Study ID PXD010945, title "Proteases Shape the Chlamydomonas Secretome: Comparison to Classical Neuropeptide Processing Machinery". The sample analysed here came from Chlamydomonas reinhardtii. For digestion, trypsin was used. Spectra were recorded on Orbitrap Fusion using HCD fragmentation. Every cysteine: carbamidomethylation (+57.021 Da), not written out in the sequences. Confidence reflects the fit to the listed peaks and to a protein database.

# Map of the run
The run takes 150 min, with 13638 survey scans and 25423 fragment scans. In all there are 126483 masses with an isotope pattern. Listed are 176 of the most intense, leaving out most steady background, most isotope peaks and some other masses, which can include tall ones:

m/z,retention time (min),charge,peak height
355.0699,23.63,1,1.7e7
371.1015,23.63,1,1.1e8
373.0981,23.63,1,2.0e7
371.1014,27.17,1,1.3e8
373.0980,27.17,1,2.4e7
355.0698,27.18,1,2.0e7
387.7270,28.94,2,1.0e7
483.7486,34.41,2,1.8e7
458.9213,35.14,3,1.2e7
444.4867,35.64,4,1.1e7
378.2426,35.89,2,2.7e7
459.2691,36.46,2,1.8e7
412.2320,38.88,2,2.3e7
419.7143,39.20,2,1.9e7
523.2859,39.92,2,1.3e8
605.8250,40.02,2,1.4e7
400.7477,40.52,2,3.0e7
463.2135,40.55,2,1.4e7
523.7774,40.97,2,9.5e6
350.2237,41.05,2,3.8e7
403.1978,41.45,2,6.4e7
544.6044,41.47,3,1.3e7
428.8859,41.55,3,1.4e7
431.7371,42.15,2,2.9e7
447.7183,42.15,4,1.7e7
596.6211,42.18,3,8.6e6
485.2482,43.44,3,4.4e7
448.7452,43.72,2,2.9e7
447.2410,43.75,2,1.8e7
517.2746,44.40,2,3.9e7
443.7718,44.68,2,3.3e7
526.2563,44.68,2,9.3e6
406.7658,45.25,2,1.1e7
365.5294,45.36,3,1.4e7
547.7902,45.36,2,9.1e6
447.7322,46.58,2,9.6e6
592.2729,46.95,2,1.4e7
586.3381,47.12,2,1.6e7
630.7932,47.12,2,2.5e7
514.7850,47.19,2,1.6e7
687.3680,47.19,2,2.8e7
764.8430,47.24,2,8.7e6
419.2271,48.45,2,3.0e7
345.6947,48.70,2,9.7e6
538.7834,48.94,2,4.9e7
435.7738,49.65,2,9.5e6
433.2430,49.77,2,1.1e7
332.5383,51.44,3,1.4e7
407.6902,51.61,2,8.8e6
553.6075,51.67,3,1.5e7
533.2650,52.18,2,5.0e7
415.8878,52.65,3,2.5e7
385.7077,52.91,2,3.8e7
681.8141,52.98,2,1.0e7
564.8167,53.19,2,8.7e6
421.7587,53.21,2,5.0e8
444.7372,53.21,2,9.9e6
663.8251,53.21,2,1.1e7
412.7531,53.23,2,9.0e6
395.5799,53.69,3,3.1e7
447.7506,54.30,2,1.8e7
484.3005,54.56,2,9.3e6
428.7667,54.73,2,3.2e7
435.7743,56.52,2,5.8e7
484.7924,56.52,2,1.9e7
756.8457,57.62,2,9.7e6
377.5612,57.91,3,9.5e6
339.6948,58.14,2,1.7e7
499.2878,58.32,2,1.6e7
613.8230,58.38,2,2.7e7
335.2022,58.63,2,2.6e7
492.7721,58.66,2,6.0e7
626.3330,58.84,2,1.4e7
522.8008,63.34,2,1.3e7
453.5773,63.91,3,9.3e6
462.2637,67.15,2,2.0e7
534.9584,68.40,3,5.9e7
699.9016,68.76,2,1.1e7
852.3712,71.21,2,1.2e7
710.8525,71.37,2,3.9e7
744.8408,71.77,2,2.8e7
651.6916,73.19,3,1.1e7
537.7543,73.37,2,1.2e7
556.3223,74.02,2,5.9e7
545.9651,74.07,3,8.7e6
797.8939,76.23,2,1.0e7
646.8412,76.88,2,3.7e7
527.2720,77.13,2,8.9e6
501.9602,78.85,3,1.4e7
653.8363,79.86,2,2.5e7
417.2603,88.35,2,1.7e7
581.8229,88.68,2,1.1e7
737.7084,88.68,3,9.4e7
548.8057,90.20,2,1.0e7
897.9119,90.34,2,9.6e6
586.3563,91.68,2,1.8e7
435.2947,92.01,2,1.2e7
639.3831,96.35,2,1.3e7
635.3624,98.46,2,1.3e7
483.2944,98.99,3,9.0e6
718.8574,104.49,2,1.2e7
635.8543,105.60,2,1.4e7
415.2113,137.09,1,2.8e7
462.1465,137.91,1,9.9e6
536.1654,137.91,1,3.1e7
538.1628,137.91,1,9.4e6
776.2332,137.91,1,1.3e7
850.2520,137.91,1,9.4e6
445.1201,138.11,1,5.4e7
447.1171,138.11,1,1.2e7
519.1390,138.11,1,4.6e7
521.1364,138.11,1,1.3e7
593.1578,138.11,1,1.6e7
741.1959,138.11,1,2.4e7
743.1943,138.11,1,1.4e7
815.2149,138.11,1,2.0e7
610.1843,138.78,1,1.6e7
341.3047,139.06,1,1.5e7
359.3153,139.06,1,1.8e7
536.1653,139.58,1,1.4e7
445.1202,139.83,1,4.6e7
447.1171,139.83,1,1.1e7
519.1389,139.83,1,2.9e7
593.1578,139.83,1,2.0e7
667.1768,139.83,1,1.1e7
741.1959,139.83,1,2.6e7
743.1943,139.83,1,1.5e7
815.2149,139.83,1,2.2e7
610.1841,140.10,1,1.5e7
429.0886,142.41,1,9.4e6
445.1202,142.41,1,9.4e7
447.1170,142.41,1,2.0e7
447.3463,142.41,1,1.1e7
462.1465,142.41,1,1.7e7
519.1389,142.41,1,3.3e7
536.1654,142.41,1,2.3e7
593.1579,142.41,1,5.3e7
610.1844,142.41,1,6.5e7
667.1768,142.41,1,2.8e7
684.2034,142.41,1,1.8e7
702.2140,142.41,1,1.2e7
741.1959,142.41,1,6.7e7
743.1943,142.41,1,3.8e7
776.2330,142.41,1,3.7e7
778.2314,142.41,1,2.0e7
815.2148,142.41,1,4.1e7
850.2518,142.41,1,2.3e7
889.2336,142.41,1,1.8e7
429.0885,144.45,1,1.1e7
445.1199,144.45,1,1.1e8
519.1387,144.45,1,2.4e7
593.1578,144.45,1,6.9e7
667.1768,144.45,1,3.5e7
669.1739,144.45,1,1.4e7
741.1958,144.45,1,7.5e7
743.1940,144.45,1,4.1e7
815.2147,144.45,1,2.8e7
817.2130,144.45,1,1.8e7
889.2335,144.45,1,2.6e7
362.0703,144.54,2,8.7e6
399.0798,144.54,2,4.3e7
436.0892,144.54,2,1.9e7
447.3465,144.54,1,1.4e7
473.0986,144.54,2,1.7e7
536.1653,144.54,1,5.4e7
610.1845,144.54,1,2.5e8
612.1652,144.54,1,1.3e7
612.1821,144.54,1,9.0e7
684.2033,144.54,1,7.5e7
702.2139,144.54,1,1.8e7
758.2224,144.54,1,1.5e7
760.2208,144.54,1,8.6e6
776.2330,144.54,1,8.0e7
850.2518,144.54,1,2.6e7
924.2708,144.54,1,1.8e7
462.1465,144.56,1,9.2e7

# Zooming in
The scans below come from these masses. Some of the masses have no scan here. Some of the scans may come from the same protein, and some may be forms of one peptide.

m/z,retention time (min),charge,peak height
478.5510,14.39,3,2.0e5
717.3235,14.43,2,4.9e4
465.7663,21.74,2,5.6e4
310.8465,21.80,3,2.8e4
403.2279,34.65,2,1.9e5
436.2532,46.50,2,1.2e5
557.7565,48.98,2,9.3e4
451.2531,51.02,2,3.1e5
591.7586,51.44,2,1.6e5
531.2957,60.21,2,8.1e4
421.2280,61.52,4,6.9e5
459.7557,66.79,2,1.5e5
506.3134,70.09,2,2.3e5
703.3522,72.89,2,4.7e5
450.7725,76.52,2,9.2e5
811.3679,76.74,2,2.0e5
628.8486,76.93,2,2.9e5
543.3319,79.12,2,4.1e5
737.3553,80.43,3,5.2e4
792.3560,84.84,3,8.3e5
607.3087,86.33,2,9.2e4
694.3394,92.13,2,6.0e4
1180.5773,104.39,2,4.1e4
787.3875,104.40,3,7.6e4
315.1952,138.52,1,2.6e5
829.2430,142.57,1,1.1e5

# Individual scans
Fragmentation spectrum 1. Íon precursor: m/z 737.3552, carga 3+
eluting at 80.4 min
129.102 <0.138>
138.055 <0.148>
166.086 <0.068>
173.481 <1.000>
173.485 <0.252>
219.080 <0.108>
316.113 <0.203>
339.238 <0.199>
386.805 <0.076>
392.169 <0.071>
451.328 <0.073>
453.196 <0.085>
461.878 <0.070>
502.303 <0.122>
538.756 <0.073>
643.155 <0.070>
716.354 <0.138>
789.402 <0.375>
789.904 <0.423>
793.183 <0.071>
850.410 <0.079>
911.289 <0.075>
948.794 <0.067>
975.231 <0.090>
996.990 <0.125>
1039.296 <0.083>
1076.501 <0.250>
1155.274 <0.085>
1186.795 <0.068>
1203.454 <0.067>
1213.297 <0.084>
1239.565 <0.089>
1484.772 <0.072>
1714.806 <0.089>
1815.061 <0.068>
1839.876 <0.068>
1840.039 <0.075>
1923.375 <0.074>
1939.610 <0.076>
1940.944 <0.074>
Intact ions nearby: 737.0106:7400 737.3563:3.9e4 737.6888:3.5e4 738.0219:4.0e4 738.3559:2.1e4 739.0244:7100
Ions assigned: 219.080: b2, 538.756: y9^2+, 789.402: y13^2+, 789.904: y13^2+ M+1, 850.410: y7, 1076.501: y9, 1239.565: y10
Best hit: AM(+15.99)DEAVPLKYPETLNESMR
Confidence: 90%
Alternatives: none found
Protein: Uncharacterized protein (CHLRE_12g484200v5, A8JHU6)

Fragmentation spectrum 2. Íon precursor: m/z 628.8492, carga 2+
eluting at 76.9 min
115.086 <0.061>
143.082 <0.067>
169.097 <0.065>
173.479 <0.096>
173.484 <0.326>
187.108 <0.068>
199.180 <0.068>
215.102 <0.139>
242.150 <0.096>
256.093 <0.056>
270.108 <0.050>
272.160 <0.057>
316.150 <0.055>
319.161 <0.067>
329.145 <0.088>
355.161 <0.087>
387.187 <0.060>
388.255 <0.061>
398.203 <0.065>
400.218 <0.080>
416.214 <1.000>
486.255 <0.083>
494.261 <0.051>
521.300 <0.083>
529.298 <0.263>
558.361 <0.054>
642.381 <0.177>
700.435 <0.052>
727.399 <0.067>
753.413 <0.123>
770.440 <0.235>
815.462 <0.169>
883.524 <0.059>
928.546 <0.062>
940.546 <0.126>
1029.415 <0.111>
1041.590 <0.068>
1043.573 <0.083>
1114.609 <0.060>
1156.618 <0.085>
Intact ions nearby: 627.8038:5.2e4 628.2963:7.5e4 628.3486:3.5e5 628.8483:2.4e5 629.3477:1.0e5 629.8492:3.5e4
Ions assigned: 115.086: a2, 143.082: b2, 187.108: y2-NH3, 329.145: b4, 388.255: y4, 558.361: y6, 700.435: y8, 815.462: y9, 928.546: y10, 1043.573: y11, 1114.609: y12
Best hit: AAADLDAAAVALGK
Confidence: 95%
Alternatives: none found
Protein: non-specific serine/threonine protein kinase (CHLRE_06g306800v5, A0A2K3DRH0)
Likely also present: VDTGLQILPGDK/2 at m/z 628.35, with 215.102: b2, 316.150: b3, 319.161: y3, 416.214: y4, 486.255: b5, 529.298: y5, 642.381: y6, 727.399: b7, 770.440: y7, 883.524: y8, 940.546: y9, 1041.590: y10, 1156.618: y11

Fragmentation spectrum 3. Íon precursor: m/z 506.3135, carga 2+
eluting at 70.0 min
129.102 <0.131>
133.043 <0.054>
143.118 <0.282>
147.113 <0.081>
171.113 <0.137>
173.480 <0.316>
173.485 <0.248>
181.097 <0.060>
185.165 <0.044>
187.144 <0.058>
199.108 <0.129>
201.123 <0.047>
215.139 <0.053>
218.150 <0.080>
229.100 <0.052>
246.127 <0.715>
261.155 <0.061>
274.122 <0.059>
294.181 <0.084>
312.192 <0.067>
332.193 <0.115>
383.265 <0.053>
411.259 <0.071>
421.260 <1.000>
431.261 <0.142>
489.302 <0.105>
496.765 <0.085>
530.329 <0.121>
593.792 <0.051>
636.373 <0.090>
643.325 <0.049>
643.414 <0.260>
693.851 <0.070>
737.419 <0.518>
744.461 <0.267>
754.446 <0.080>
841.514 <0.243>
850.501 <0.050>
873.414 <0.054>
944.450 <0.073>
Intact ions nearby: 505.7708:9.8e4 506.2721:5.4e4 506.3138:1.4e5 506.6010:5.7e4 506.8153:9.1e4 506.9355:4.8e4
Ions assigned: 129.102: y1-H2O, 143.118: a2, 147.113: y1, 171.113: b2, 181.097: internal PT-H2O, 187.144: internal TL-CO, 199.108: internal PT, 215.139: internal TL, 261.155: y2, 294.181: internal IPT-H2O, 312.192: internal IPT, 332.193: y3, 383.265: internal LVVA, 411.259: internal PTLV, 421.260: y8^2+, 431.261: y4, 530.329: y5, 643.414: y6, 744.461: y7, 841.514: y8
Best hit: GIPTLVVANK
Confidence: 99%
Alternatives: none found
Protein: Uncharacterized protein (CHLRE_17g722350v5, A8J6H1)

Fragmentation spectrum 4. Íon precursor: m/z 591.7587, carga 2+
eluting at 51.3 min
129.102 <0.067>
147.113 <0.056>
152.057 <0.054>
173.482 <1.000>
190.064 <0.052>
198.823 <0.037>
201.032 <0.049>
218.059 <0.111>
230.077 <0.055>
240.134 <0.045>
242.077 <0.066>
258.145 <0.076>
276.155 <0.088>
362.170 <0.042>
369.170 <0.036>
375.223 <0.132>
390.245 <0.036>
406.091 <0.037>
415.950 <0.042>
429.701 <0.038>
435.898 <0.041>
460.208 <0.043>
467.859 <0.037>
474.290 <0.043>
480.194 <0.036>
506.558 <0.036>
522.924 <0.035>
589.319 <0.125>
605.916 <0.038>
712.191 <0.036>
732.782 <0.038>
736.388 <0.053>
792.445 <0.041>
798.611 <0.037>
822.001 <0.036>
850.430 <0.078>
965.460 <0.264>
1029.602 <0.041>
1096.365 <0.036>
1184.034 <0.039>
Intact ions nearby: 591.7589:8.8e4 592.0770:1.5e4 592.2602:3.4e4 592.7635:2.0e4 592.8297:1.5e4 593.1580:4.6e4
Ions assigned: 129.102: y1-H2O, 147.113: y1, 190.064: a2, 218.059: b2, 258.145: y2-H2O, 276.155: y2, 362.170: internal FDV, 375.223: y3, 474.290: y4, 589.319: y5, 736.388: y6, 850.430: y7, 965.460: y8
Best hit: GCDNFDVVEK
Confidence: 99%
Alternatives: none found
Protein: UspA domain-containing protein (CHLRE_15g638400v5, A0A2K3CWT8)

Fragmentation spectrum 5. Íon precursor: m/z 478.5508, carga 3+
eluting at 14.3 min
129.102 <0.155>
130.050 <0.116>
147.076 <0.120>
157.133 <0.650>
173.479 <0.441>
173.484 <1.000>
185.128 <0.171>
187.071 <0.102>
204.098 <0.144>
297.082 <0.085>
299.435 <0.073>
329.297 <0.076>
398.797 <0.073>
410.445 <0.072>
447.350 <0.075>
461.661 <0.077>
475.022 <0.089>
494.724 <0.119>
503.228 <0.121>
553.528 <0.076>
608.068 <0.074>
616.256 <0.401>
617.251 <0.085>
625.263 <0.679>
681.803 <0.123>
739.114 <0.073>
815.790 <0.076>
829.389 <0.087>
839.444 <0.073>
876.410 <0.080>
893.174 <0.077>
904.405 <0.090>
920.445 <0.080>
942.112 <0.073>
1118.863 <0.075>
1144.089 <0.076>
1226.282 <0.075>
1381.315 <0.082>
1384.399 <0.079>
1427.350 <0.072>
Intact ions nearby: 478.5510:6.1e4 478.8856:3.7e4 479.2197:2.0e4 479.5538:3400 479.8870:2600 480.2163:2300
Ions assigned: 130.050: y1-NH3, 147.076: y1, 157.133: a2, 185.128: b2, 187.071: y2-NH3, 204.098: y2, 503.228: y9^2+, 616.256: y6-NH3, 625.263: y11^2+, 681.803: y12^2+, 876.410: y8
Best hit: ALEDEKDKDGEGQ
Confidence: 99%
Alternatives: none found
Protein: Uncharacterized protein (CHLRE_17g722350v5, A8J6H1)

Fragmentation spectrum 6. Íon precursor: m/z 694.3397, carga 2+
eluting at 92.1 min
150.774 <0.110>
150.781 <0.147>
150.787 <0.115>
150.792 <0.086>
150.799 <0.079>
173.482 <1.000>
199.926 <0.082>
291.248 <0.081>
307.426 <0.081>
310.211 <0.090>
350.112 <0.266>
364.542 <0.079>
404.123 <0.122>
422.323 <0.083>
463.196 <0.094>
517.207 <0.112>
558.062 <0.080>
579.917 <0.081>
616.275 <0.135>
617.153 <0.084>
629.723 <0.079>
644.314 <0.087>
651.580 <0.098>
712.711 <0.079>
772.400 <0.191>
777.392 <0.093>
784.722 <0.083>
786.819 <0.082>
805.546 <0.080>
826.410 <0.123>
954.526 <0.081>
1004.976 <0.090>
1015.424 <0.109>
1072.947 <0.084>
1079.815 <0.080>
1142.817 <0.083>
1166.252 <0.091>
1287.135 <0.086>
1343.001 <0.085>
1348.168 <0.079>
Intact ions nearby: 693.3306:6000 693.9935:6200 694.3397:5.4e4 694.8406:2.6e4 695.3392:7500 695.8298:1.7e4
Ions assigned: nothing assigned
Best hit: unassigned

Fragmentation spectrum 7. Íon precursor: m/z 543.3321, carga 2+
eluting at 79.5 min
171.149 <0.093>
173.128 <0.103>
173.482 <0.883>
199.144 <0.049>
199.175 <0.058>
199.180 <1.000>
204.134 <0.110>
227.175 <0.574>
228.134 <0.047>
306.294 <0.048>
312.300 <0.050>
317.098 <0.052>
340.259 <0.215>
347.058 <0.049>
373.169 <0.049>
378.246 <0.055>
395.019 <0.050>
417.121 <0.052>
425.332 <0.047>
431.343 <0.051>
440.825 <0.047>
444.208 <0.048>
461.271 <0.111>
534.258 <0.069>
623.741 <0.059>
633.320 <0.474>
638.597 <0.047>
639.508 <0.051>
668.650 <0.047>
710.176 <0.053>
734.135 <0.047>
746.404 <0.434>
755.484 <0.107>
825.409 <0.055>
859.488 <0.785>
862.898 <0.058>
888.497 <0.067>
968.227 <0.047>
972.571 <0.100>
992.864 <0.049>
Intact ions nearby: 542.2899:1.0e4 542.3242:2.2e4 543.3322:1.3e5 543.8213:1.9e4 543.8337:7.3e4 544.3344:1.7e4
Ions assigned: 199.180: a2, 204.134: y2, 227.175: b2, 228.134: internal AVG, 340.259: b3, 373.169: internal LGDS, 461.271: y5, 633.320: y7, 746.404: y8, 859.488: y9, 972.571: y10
Best hit: IILLGDSAVGK
Confidence: 99%
Alternatives: none found
Protein: Uncharacterized protein (CHLRE_17g722350v5, A8J6H1)

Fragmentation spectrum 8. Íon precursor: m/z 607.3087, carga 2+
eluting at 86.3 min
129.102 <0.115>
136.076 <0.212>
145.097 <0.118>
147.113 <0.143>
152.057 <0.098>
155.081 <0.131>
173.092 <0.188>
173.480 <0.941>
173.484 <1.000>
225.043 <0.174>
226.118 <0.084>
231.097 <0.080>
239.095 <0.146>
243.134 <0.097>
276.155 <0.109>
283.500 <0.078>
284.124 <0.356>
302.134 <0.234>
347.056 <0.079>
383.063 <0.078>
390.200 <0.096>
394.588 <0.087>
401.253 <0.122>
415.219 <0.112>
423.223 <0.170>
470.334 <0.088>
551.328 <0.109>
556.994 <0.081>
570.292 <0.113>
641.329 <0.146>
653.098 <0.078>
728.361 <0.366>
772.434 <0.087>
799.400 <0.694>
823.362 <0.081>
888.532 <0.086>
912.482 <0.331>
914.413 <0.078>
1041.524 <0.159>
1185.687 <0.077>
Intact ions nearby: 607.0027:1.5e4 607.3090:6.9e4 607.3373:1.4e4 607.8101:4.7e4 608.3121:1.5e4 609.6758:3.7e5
Ions assigned: 129.102: y1-H2O, 145.097: a2, 147.113: y1, 155.081: b2-H2O, 173.092: b2, 231.097: internal TE, 243.134: internal EI, 276.155: y2, 284.124: b3-H2O, 302.134: b3, 415.219: b4, 423.223: y3, 570.292: y4, 641.329: y5, 728.361: y6, 799.400: y7, 912.482: y8, 1041.524: y9
Best hit: ATEIASAFFEK
Confidence: 99%
Alternatives: none found
Protein: non-specific serine/threonine protein kinase (CHLRE_06g306800v5, A0A2K3DRH0)

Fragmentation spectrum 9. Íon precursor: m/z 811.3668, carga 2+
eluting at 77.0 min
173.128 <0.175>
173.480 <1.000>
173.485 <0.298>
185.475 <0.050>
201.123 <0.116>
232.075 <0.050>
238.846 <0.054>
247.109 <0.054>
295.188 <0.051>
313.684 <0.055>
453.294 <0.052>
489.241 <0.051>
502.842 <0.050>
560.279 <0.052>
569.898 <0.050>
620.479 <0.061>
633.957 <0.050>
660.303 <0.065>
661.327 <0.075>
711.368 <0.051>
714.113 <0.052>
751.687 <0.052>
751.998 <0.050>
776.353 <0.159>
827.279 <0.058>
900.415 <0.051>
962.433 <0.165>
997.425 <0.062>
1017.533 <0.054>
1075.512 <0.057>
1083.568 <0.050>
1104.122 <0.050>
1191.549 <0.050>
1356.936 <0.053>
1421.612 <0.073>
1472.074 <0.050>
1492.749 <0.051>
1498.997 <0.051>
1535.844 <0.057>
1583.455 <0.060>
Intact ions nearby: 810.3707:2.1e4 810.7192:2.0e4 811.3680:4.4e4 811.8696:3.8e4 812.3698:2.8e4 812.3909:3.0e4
Ions assigned: 173.128: a2, 201.123: b2, 489.241: y4, 560.279: y5, 660.303: b6, 661.327: y6, 776.353: y7, 962.433: y8, 1075.512: y9, 1421.612: y12
Best hit: TVACDIWDTAGQER
Confidence: 99%
Alternatives: none found
Protein: Uncharacterized protein (CHLRE_17g722350v5, A8J6H1)

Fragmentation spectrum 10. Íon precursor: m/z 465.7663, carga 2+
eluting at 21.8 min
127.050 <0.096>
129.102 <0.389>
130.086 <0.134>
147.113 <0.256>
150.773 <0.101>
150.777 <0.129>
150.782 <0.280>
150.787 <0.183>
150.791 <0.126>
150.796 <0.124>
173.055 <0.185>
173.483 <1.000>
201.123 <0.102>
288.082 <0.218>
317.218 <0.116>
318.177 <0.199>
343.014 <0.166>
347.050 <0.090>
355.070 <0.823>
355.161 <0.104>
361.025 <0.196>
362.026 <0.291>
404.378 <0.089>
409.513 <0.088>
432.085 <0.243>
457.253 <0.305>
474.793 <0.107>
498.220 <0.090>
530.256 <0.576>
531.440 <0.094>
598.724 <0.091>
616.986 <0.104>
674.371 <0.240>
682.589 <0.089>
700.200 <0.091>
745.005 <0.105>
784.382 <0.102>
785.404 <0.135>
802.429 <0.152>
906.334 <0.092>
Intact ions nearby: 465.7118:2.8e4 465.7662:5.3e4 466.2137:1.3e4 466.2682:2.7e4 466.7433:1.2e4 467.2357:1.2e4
Ions assigned: 129.102: y1-H2O, 130.086: y1-NH3, 147.113: y1, 317.218: y3, 457.253: prec-NH3^2+, 674.371: y6, 785.404: y7-NH3, 802.429: y7
Best hit: KQLEDAVK
Confidence: 99%
Alternatives: none found
Protein: Uncharacterized protein (CHLRE_17g722350v5, A8J6H1)
Likely also present: GDDIPDGNK/2 at m/z 465.71, with 173.055: b2, 288.082: b3, 318.177: y3, 498.220: b5, 530.256: y5

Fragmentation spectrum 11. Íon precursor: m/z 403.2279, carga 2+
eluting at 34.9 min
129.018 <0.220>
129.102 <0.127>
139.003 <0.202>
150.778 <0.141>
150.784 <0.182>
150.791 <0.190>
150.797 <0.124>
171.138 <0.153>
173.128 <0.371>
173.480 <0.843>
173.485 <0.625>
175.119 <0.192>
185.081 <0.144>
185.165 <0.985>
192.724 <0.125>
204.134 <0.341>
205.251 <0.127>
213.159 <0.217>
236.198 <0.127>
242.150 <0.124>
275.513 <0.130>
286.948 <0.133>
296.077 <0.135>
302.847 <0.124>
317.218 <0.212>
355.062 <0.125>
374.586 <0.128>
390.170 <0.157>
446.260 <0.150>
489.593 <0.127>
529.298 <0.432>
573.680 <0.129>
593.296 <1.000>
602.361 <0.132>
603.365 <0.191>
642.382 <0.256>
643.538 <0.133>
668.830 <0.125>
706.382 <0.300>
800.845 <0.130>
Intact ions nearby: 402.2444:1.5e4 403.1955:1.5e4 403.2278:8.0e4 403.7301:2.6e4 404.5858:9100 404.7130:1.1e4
Ions assigned: 129.102: y1-H2O, 185.165: a2, 204.134: y2, 213.159: b2, 317.218: y3, 390.170: internal IM(+15.99)E, 446.260: y4, 529.298: y5-CH4SO, 593.296: y5, 642.382: y6-CH4SO, 706.382: y6
Best hit: VIM(+15.99)ELGK
Confidence: 99%
Alternatives: none found
Protein: Uncharacterized protein (CHLRE_12g484200v5, A8JHU6)

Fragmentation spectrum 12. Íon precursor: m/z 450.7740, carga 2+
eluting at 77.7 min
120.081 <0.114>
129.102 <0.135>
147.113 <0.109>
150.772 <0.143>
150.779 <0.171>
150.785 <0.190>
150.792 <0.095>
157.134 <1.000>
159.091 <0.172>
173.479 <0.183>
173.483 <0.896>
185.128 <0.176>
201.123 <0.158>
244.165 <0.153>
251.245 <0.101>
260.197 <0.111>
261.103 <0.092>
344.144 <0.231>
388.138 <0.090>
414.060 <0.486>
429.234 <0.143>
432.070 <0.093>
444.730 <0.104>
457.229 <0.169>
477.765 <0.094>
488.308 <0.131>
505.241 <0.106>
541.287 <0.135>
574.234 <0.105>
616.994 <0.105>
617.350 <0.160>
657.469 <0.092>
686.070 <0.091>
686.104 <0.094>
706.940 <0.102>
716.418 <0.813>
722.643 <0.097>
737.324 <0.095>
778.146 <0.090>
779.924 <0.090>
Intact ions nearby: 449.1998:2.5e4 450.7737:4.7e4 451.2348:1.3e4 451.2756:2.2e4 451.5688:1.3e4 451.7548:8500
Ions assigned: 129.102: y1-H2O, 147.113: y1, 157.134: a2, 185.128: b2, 260.197: y2, 344.144: internal VED, 457.229: internal IVED, 488.308: y4, 617.350: y5, 716.418: y6
Best hit: AIVEDLIK
Confidence: 99%
Alternatives: none found
Protein: NAD-dependent epimerase/dehydratase (EZY22, A2PZD2)

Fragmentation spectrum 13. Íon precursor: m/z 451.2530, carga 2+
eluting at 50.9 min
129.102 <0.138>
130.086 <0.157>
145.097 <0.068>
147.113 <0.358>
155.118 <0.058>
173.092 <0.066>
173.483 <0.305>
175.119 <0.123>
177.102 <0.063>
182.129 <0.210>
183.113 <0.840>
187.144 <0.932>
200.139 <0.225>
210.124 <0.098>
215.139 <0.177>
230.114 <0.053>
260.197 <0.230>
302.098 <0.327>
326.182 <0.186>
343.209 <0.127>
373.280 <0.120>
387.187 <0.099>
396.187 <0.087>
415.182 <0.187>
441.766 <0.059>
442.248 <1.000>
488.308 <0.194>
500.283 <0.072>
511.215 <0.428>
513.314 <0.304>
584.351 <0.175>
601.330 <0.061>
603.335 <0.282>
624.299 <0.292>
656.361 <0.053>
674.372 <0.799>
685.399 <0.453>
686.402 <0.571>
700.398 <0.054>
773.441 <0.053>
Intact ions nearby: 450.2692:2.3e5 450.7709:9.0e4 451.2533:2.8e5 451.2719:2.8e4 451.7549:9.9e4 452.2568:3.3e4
Ions assigned: 129.102: y1-H2O, 130.086: y1-NH3, 147.113: y1, 200.139: a2, 210.124: b2-H2O, 260.197: y2, 302.098: internal ADD, 373.280: y3, 396.187: b4-H2O, 415.182: internal ADDL, 442.248: prec-H2O^2+, 488.308: y4, 511.215: b5-H2O, 603.335: y5, 624.299: b6-H2O, 656.361: y6-H2O, 674.372: y6, 773.441: y7
Best hit: QVADDLIK
Confidence: 99%
Alternatives: none found
Protein: Uncharacterized protein (CHLRE_12g484200v5, A8JHU6)
Likely also present: TLTAGLPAR/2 at m/z 450.27, with 175.119: y1, 215.139: b2, 343.209: y3, 513.314: y5, 584.351: y6, 685.399: y7

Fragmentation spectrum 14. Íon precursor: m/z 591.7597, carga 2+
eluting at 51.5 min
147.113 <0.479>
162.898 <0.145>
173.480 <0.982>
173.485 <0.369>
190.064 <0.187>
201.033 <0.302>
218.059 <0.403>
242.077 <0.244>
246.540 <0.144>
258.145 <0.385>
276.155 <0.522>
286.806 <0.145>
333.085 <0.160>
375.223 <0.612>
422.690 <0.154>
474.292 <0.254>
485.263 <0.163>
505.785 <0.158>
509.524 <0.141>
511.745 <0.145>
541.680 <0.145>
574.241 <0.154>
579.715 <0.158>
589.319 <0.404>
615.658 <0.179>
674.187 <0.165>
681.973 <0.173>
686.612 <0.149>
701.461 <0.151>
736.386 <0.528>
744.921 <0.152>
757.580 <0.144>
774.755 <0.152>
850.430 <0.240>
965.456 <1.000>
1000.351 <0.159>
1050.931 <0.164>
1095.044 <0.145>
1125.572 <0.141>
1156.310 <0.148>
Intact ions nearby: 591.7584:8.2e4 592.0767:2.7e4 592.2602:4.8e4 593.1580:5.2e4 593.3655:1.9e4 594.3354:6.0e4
Same precursor as scan 4 and at about the same time. Recurring here: scan 4's y1, y2, y3, y4, y5, y6, y7 and y8.
Ions assigned: 147.113: y1, 190.064: a2, 218.059: b2, 258.145: y2-H2O, 276.155: y2, 333.085: b3, 375.223: y3, 474.292: y4, 589.319: y5, 736.386: y6, 850.430: y7, 965.456: y8
Best hit: GCDNFDVVEK
Confidence: 99%
Alternatives: none found
Protein: UspA domain-containing protein (CHLRE_15g638400v5, A0A2K3CWT8)

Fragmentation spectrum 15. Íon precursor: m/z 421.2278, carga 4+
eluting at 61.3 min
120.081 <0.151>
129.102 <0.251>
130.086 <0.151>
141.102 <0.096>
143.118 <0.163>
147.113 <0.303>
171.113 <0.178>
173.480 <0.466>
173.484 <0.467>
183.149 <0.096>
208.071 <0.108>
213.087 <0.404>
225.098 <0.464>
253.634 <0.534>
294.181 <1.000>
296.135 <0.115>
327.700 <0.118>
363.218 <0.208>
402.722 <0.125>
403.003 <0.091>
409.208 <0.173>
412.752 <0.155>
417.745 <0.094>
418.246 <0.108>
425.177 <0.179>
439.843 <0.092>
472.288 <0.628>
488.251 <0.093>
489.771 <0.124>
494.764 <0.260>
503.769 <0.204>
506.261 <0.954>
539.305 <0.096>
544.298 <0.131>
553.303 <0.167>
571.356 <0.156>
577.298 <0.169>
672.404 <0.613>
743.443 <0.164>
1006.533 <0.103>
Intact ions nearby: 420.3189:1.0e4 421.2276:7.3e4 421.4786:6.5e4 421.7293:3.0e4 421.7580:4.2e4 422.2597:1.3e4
Ions assigned: nothing assigned
Best hit: unassigned

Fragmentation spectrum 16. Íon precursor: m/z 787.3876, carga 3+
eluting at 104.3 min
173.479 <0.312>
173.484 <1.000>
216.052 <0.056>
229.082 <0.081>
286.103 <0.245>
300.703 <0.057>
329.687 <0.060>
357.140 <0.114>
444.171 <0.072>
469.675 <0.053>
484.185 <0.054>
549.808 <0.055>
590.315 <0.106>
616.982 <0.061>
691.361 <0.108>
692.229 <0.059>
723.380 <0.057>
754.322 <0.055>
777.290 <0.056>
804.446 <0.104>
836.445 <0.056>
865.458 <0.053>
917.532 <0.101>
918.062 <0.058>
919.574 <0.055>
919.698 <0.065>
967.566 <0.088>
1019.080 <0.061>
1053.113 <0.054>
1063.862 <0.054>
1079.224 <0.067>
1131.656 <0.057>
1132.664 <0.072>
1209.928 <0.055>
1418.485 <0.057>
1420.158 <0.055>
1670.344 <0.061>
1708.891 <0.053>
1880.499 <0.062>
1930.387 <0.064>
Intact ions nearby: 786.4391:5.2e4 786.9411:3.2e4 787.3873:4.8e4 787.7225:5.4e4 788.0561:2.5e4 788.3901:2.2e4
Ions assigned: 229.082: b2, 286.103: b3, 357.140: b4, 444.171: b5, 590.315: y6, 691.361: y7, 804.446: y8, 836.445: y16^2+, 917.532: y9, 1131.656: y11, 1132.664: y11 M+1
Best hit: (+42.01)-ADGASTSGPQGEELTLLTGSDAIK
Confidence: 90%
Alternatives: none found
Protein: Uncharacterized protein (CHLRE_17g722350v5, A8J6H1)

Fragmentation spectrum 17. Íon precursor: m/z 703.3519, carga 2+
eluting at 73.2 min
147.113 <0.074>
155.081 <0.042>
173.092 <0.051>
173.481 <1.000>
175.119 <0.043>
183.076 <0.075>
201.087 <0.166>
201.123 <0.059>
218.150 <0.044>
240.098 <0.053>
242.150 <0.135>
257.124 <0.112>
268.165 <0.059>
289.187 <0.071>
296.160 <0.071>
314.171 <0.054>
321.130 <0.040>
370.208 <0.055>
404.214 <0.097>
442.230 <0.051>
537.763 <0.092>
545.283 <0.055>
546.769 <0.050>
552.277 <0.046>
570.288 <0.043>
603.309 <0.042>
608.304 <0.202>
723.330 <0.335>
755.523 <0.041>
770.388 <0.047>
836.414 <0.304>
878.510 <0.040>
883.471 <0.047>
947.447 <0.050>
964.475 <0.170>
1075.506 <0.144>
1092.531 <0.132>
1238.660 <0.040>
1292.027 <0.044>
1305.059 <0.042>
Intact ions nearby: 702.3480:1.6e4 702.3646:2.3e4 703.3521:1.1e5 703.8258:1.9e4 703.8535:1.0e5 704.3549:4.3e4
Ions assigned: 147.113: y1, 173.092: a2, 183.076: b2-H2O, 201.087: b2, 201.123: y2-NH3, 218.150: y2, 242.150: internal IQ, 257.124: internal QQ, 289.187: y3, 296.160: b3-H2O, 314.171: b3, 370.208: internal IQQ, 404.214: y4, 442.230: b4, 537.763: y10-H2O^2+, 546.769: y10^2+, 552.277: b5-H2O, 570.288: b5, 603.309: y11^2+, 608.304: y6, 723.330: y7, 836.414: y8, 947.447: y9-NH3, 964.475: y9, 1075.506: y10-NH3, 1092.531: y10
Best hit: EAIQQLDGFDAAK
Confidence: 99%
Alternatives: none found
Protein: Uncharacterized protein (CHLRE_12g484200v5, A8JHU6)

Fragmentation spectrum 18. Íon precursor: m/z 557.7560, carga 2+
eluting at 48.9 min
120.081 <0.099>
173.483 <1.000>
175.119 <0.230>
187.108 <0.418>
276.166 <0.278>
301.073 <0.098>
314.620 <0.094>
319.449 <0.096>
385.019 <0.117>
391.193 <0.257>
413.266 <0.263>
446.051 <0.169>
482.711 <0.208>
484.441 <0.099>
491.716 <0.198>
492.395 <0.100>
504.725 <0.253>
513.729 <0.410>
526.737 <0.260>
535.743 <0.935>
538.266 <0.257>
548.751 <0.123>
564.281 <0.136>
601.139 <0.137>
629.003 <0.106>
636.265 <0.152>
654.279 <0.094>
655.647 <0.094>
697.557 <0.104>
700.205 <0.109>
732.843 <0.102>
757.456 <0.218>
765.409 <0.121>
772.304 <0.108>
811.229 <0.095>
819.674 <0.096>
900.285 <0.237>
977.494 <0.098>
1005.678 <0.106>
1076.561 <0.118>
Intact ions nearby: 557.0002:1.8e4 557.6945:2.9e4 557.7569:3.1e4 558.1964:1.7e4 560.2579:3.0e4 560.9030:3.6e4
Ions assigned: nothing assigned
Best hit: no reliable match

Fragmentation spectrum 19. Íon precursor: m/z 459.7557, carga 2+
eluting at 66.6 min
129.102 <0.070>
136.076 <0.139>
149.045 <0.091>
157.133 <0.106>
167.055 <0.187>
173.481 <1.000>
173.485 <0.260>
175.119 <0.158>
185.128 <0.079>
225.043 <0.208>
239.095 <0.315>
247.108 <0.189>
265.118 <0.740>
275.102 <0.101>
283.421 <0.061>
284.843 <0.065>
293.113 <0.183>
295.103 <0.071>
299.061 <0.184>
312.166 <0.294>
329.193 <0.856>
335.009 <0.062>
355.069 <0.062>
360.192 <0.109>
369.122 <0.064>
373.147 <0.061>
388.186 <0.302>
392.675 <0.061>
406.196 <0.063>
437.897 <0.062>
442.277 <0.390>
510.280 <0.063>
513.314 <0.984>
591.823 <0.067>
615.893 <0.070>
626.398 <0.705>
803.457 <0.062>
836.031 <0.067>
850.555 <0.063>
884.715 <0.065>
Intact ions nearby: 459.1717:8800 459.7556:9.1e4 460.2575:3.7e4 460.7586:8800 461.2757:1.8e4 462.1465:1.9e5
Ions assigned: 136.076: immonium Y, 157.133: internal LA-CO, 175.119: y1, 185.128: internal LA, 265.118: a2, 275.102: b2-H2O, 293.113: b2, 312.166: y3-NH3, 329.193: y3, 388.186: b3-H2O, 406.196: b3, 442.277: y4, 513.314: y5, 626.398: y6
Best hit: YELALPGR
Confidence: 50%
Alternatives: EYLALPGR [35%]; another sequence or form [15%]
The evidence is split between these peptides.

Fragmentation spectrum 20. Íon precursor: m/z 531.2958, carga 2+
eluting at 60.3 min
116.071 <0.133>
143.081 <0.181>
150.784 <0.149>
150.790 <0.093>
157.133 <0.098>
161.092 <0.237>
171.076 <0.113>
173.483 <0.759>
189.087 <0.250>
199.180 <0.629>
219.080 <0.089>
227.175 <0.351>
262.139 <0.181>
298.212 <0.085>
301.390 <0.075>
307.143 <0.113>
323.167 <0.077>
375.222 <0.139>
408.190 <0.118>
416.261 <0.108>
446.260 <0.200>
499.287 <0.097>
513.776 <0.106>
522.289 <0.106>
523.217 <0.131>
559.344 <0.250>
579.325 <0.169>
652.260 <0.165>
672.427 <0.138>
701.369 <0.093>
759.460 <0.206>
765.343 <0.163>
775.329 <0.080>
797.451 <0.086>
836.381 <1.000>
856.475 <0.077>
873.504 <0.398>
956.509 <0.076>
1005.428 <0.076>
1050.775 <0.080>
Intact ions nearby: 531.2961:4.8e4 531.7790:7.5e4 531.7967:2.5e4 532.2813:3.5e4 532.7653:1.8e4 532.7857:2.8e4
Ions assigned: 161.092: a2, 171.076: b2-H2O, 189.087: b2, 262.139: y2, 298.212: internal LIA, 375.222: y3, 446.260: y4, 522.289: prec-H2O^2+, 559.344: y5, 672.427: y6, 759.460: y7, 856.475: y8-NH3, 873.504: y8
Best hit: STNSLIAIDK
Confidence: 99%
Alternatives: none found
Protein: non-specific serine/threonine protein kinase (CHLRE_06g306800v5, A0A2K3DRH0)

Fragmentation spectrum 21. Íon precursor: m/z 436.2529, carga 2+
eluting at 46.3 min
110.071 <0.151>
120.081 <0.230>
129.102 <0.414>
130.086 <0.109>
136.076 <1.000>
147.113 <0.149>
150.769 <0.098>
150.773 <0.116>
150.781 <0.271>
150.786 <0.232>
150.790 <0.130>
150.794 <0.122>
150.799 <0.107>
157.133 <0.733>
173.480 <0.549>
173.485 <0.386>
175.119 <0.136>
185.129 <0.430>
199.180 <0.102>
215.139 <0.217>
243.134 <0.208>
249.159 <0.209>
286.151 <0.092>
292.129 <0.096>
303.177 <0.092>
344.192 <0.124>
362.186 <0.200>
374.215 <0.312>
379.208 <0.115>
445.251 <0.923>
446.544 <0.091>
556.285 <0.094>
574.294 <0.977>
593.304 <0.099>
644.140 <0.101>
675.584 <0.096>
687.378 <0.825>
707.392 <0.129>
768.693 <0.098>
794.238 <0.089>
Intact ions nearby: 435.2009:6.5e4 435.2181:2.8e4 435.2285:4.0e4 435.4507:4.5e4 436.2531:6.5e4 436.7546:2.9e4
Ions assigned: 157.133: a2, 175.119: y1, 185.129: b2, 215.139: internal LE-CO, 243.134: internal LE, 286.151: y3-NH3, 303.177: y3, 344.192: y7^2+, 374.215: y4, 445.251: y5, 556.285: y6-H2O, 574.294: y6, 687.378: y7
Best hit: ALLEAAAGR
Confidence: 99%
Alternatives: none found
Protein: non-specific serine/threonine protein kinase (CHLRE_06g306800v5, A0A2K3DRH0)

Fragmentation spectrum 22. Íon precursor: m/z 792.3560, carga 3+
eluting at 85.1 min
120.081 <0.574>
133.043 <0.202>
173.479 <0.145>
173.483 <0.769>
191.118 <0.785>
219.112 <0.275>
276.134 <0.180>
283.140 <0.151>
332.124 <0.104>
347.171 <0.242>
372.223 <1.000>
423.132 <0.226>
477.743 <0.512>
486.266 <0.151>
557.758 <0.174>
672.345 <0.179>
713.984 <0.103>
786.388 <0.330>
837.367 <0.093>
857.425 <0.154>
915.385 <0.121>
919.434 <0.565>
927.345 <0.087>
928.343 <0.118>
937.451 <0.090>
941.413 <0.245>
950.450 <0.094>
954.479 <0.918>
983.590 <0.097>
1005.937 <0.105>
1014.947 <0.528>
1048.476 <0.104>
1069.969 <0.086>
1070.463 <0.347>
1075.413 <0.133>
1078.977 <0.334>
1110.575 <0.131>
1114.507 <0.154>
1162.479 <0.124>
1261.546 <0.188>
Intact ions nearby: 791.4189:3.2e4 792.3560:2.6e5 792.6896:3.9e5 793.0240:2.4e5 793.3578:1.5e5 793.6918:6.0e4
Ions assigned: 120.081: immonium F, 133.043: immonium C(cam), 191.118: a2, 219.112: b2, 276.134: internal FQ, 283.140: internal PAN, 347.171: b3, 372.223: y4, 477.743: y9^2+, 486.266: y5, 557.758: y10^2+, 672.345: y6, 786.388: y7, 857.425: y8, 937.451: y9-NH3, 941.413: y17^2+, 954.479: y9, 1005.937: y18-H2O^2+, 1014.947: y18^2+, 1069.969: y19-H2O^2+, 1078.977: y19^2+, 1114.507: y10, 1162.479: b10, 1261.546: b11
Best hit: AFQFTDEHGEVCPANWNPGAK
Confidence: 99%
Alternatives: none found
Protein: Peroxiredoxin (CHLRE_02g114600v5, A8I2V3)

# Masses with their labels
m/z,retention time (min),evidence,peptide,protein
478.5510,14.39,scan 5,ALEDEKDKDGEGQ,Uncharacterized protein (A8J6H1)
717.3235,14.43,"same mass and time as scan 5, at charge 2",ALEDEKDKDGEGQ,Uncharacterized protein (A8J6H1)
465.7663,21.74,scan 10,KQLEDAVK,Uncharacterized protein (A8J6H1)
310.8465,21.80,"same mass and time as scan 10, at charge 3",KQLEDAVK,Uncharacterized protein (A8J6H1)
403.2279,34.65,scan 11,VIM(+15.99)ELGK,Uncharacterized protein (A8JHU6)
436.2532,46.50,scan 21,ALLEAAAGR,non-specific serine/threonine protein kinase (A0A2K3DRH0)
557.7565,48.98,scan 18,not assigned,-
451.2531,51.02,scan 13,QVADDLIK,Uncharacterized protein (A8JHU6)
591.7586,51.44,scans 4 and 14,GCDNFDVVEK,UspA domain-containing protein (A0A2K3CWT8)
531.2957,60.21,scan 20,STNSLIAIDK,non-specific serine/threonine protein kinase (A0A2K3DRH0)
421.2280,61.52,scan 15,not assigned,-
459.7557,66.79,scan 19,YELALPGR (uncertain),-
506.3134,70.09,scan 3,GIPTLVVANK,Uncharacterized protein (A8J6H1)
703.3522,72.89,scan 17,EAIQQLDGFDAAK,Uncharacterized protein (A8JHU6)
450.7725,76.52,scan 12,AIVEDLIK,EZY22
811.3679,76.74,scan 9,TVACDIWDTAGQER,Uncharacterized protein (A8J6H1)
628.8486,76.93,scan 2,AAADLDAAAVALGK,non-specific serine/threonine protein kinase (A0A2K3DRH0)
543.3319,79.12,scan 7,IILLGDSAVGK,Uncharacterized protein (A8J6H1)
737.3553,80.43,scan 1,AM(+15.99)DEAVPLKYPETLNESMR,Uncharacterized protein (A8JHU6)
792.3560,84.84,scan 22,AFQFTDEHGEVCPANWNPGAK,Peroxiredoxin (A8I2V3)
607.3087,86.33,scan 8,ATEIASAFFEK,non-specific serine/threonine protein kinase (A0A2K3DRH0)
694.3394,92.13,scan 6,not assigned,-
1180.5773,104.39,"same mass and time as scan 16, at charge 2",(+42.01)-ADGASTSGPQGEELTLLTGSDAIK,Uncharacterized protein (A8J6H1)
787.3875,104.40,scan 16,(+42.01)-ADGASTSGPQGEELTLLTGSDAIK,Uncharacterized protein (A8J6H1)
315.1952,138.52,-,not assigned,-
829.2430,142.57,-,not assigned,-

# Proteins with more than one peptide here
- Scans 1, 11, 13 and 17: 4 peptides of Uncharacterized protein (CHLRE_12g484200v5, A8JHU6). These scans cover residues 69-87, 190-196 and 309-329 of its 345 residues.
- Scans 2, 8, 20 and 21: 4 peptides of non-specific serine/threonine protein kinase (CHLRE_06g306800v5, A0A2K3DRH0). These scans cover residues 63-76, 113-122, 132-140 and 173-183 of its 240 residues.
- Scans 3, 5, 7, 9, 10 and 16: 6 peptides of Uncharacterized protein (CHLRE_17g722350v5, A8J6H1). These scans cover residues 2-36, 72-85, 128-137 and 209-229 of its 229 residues.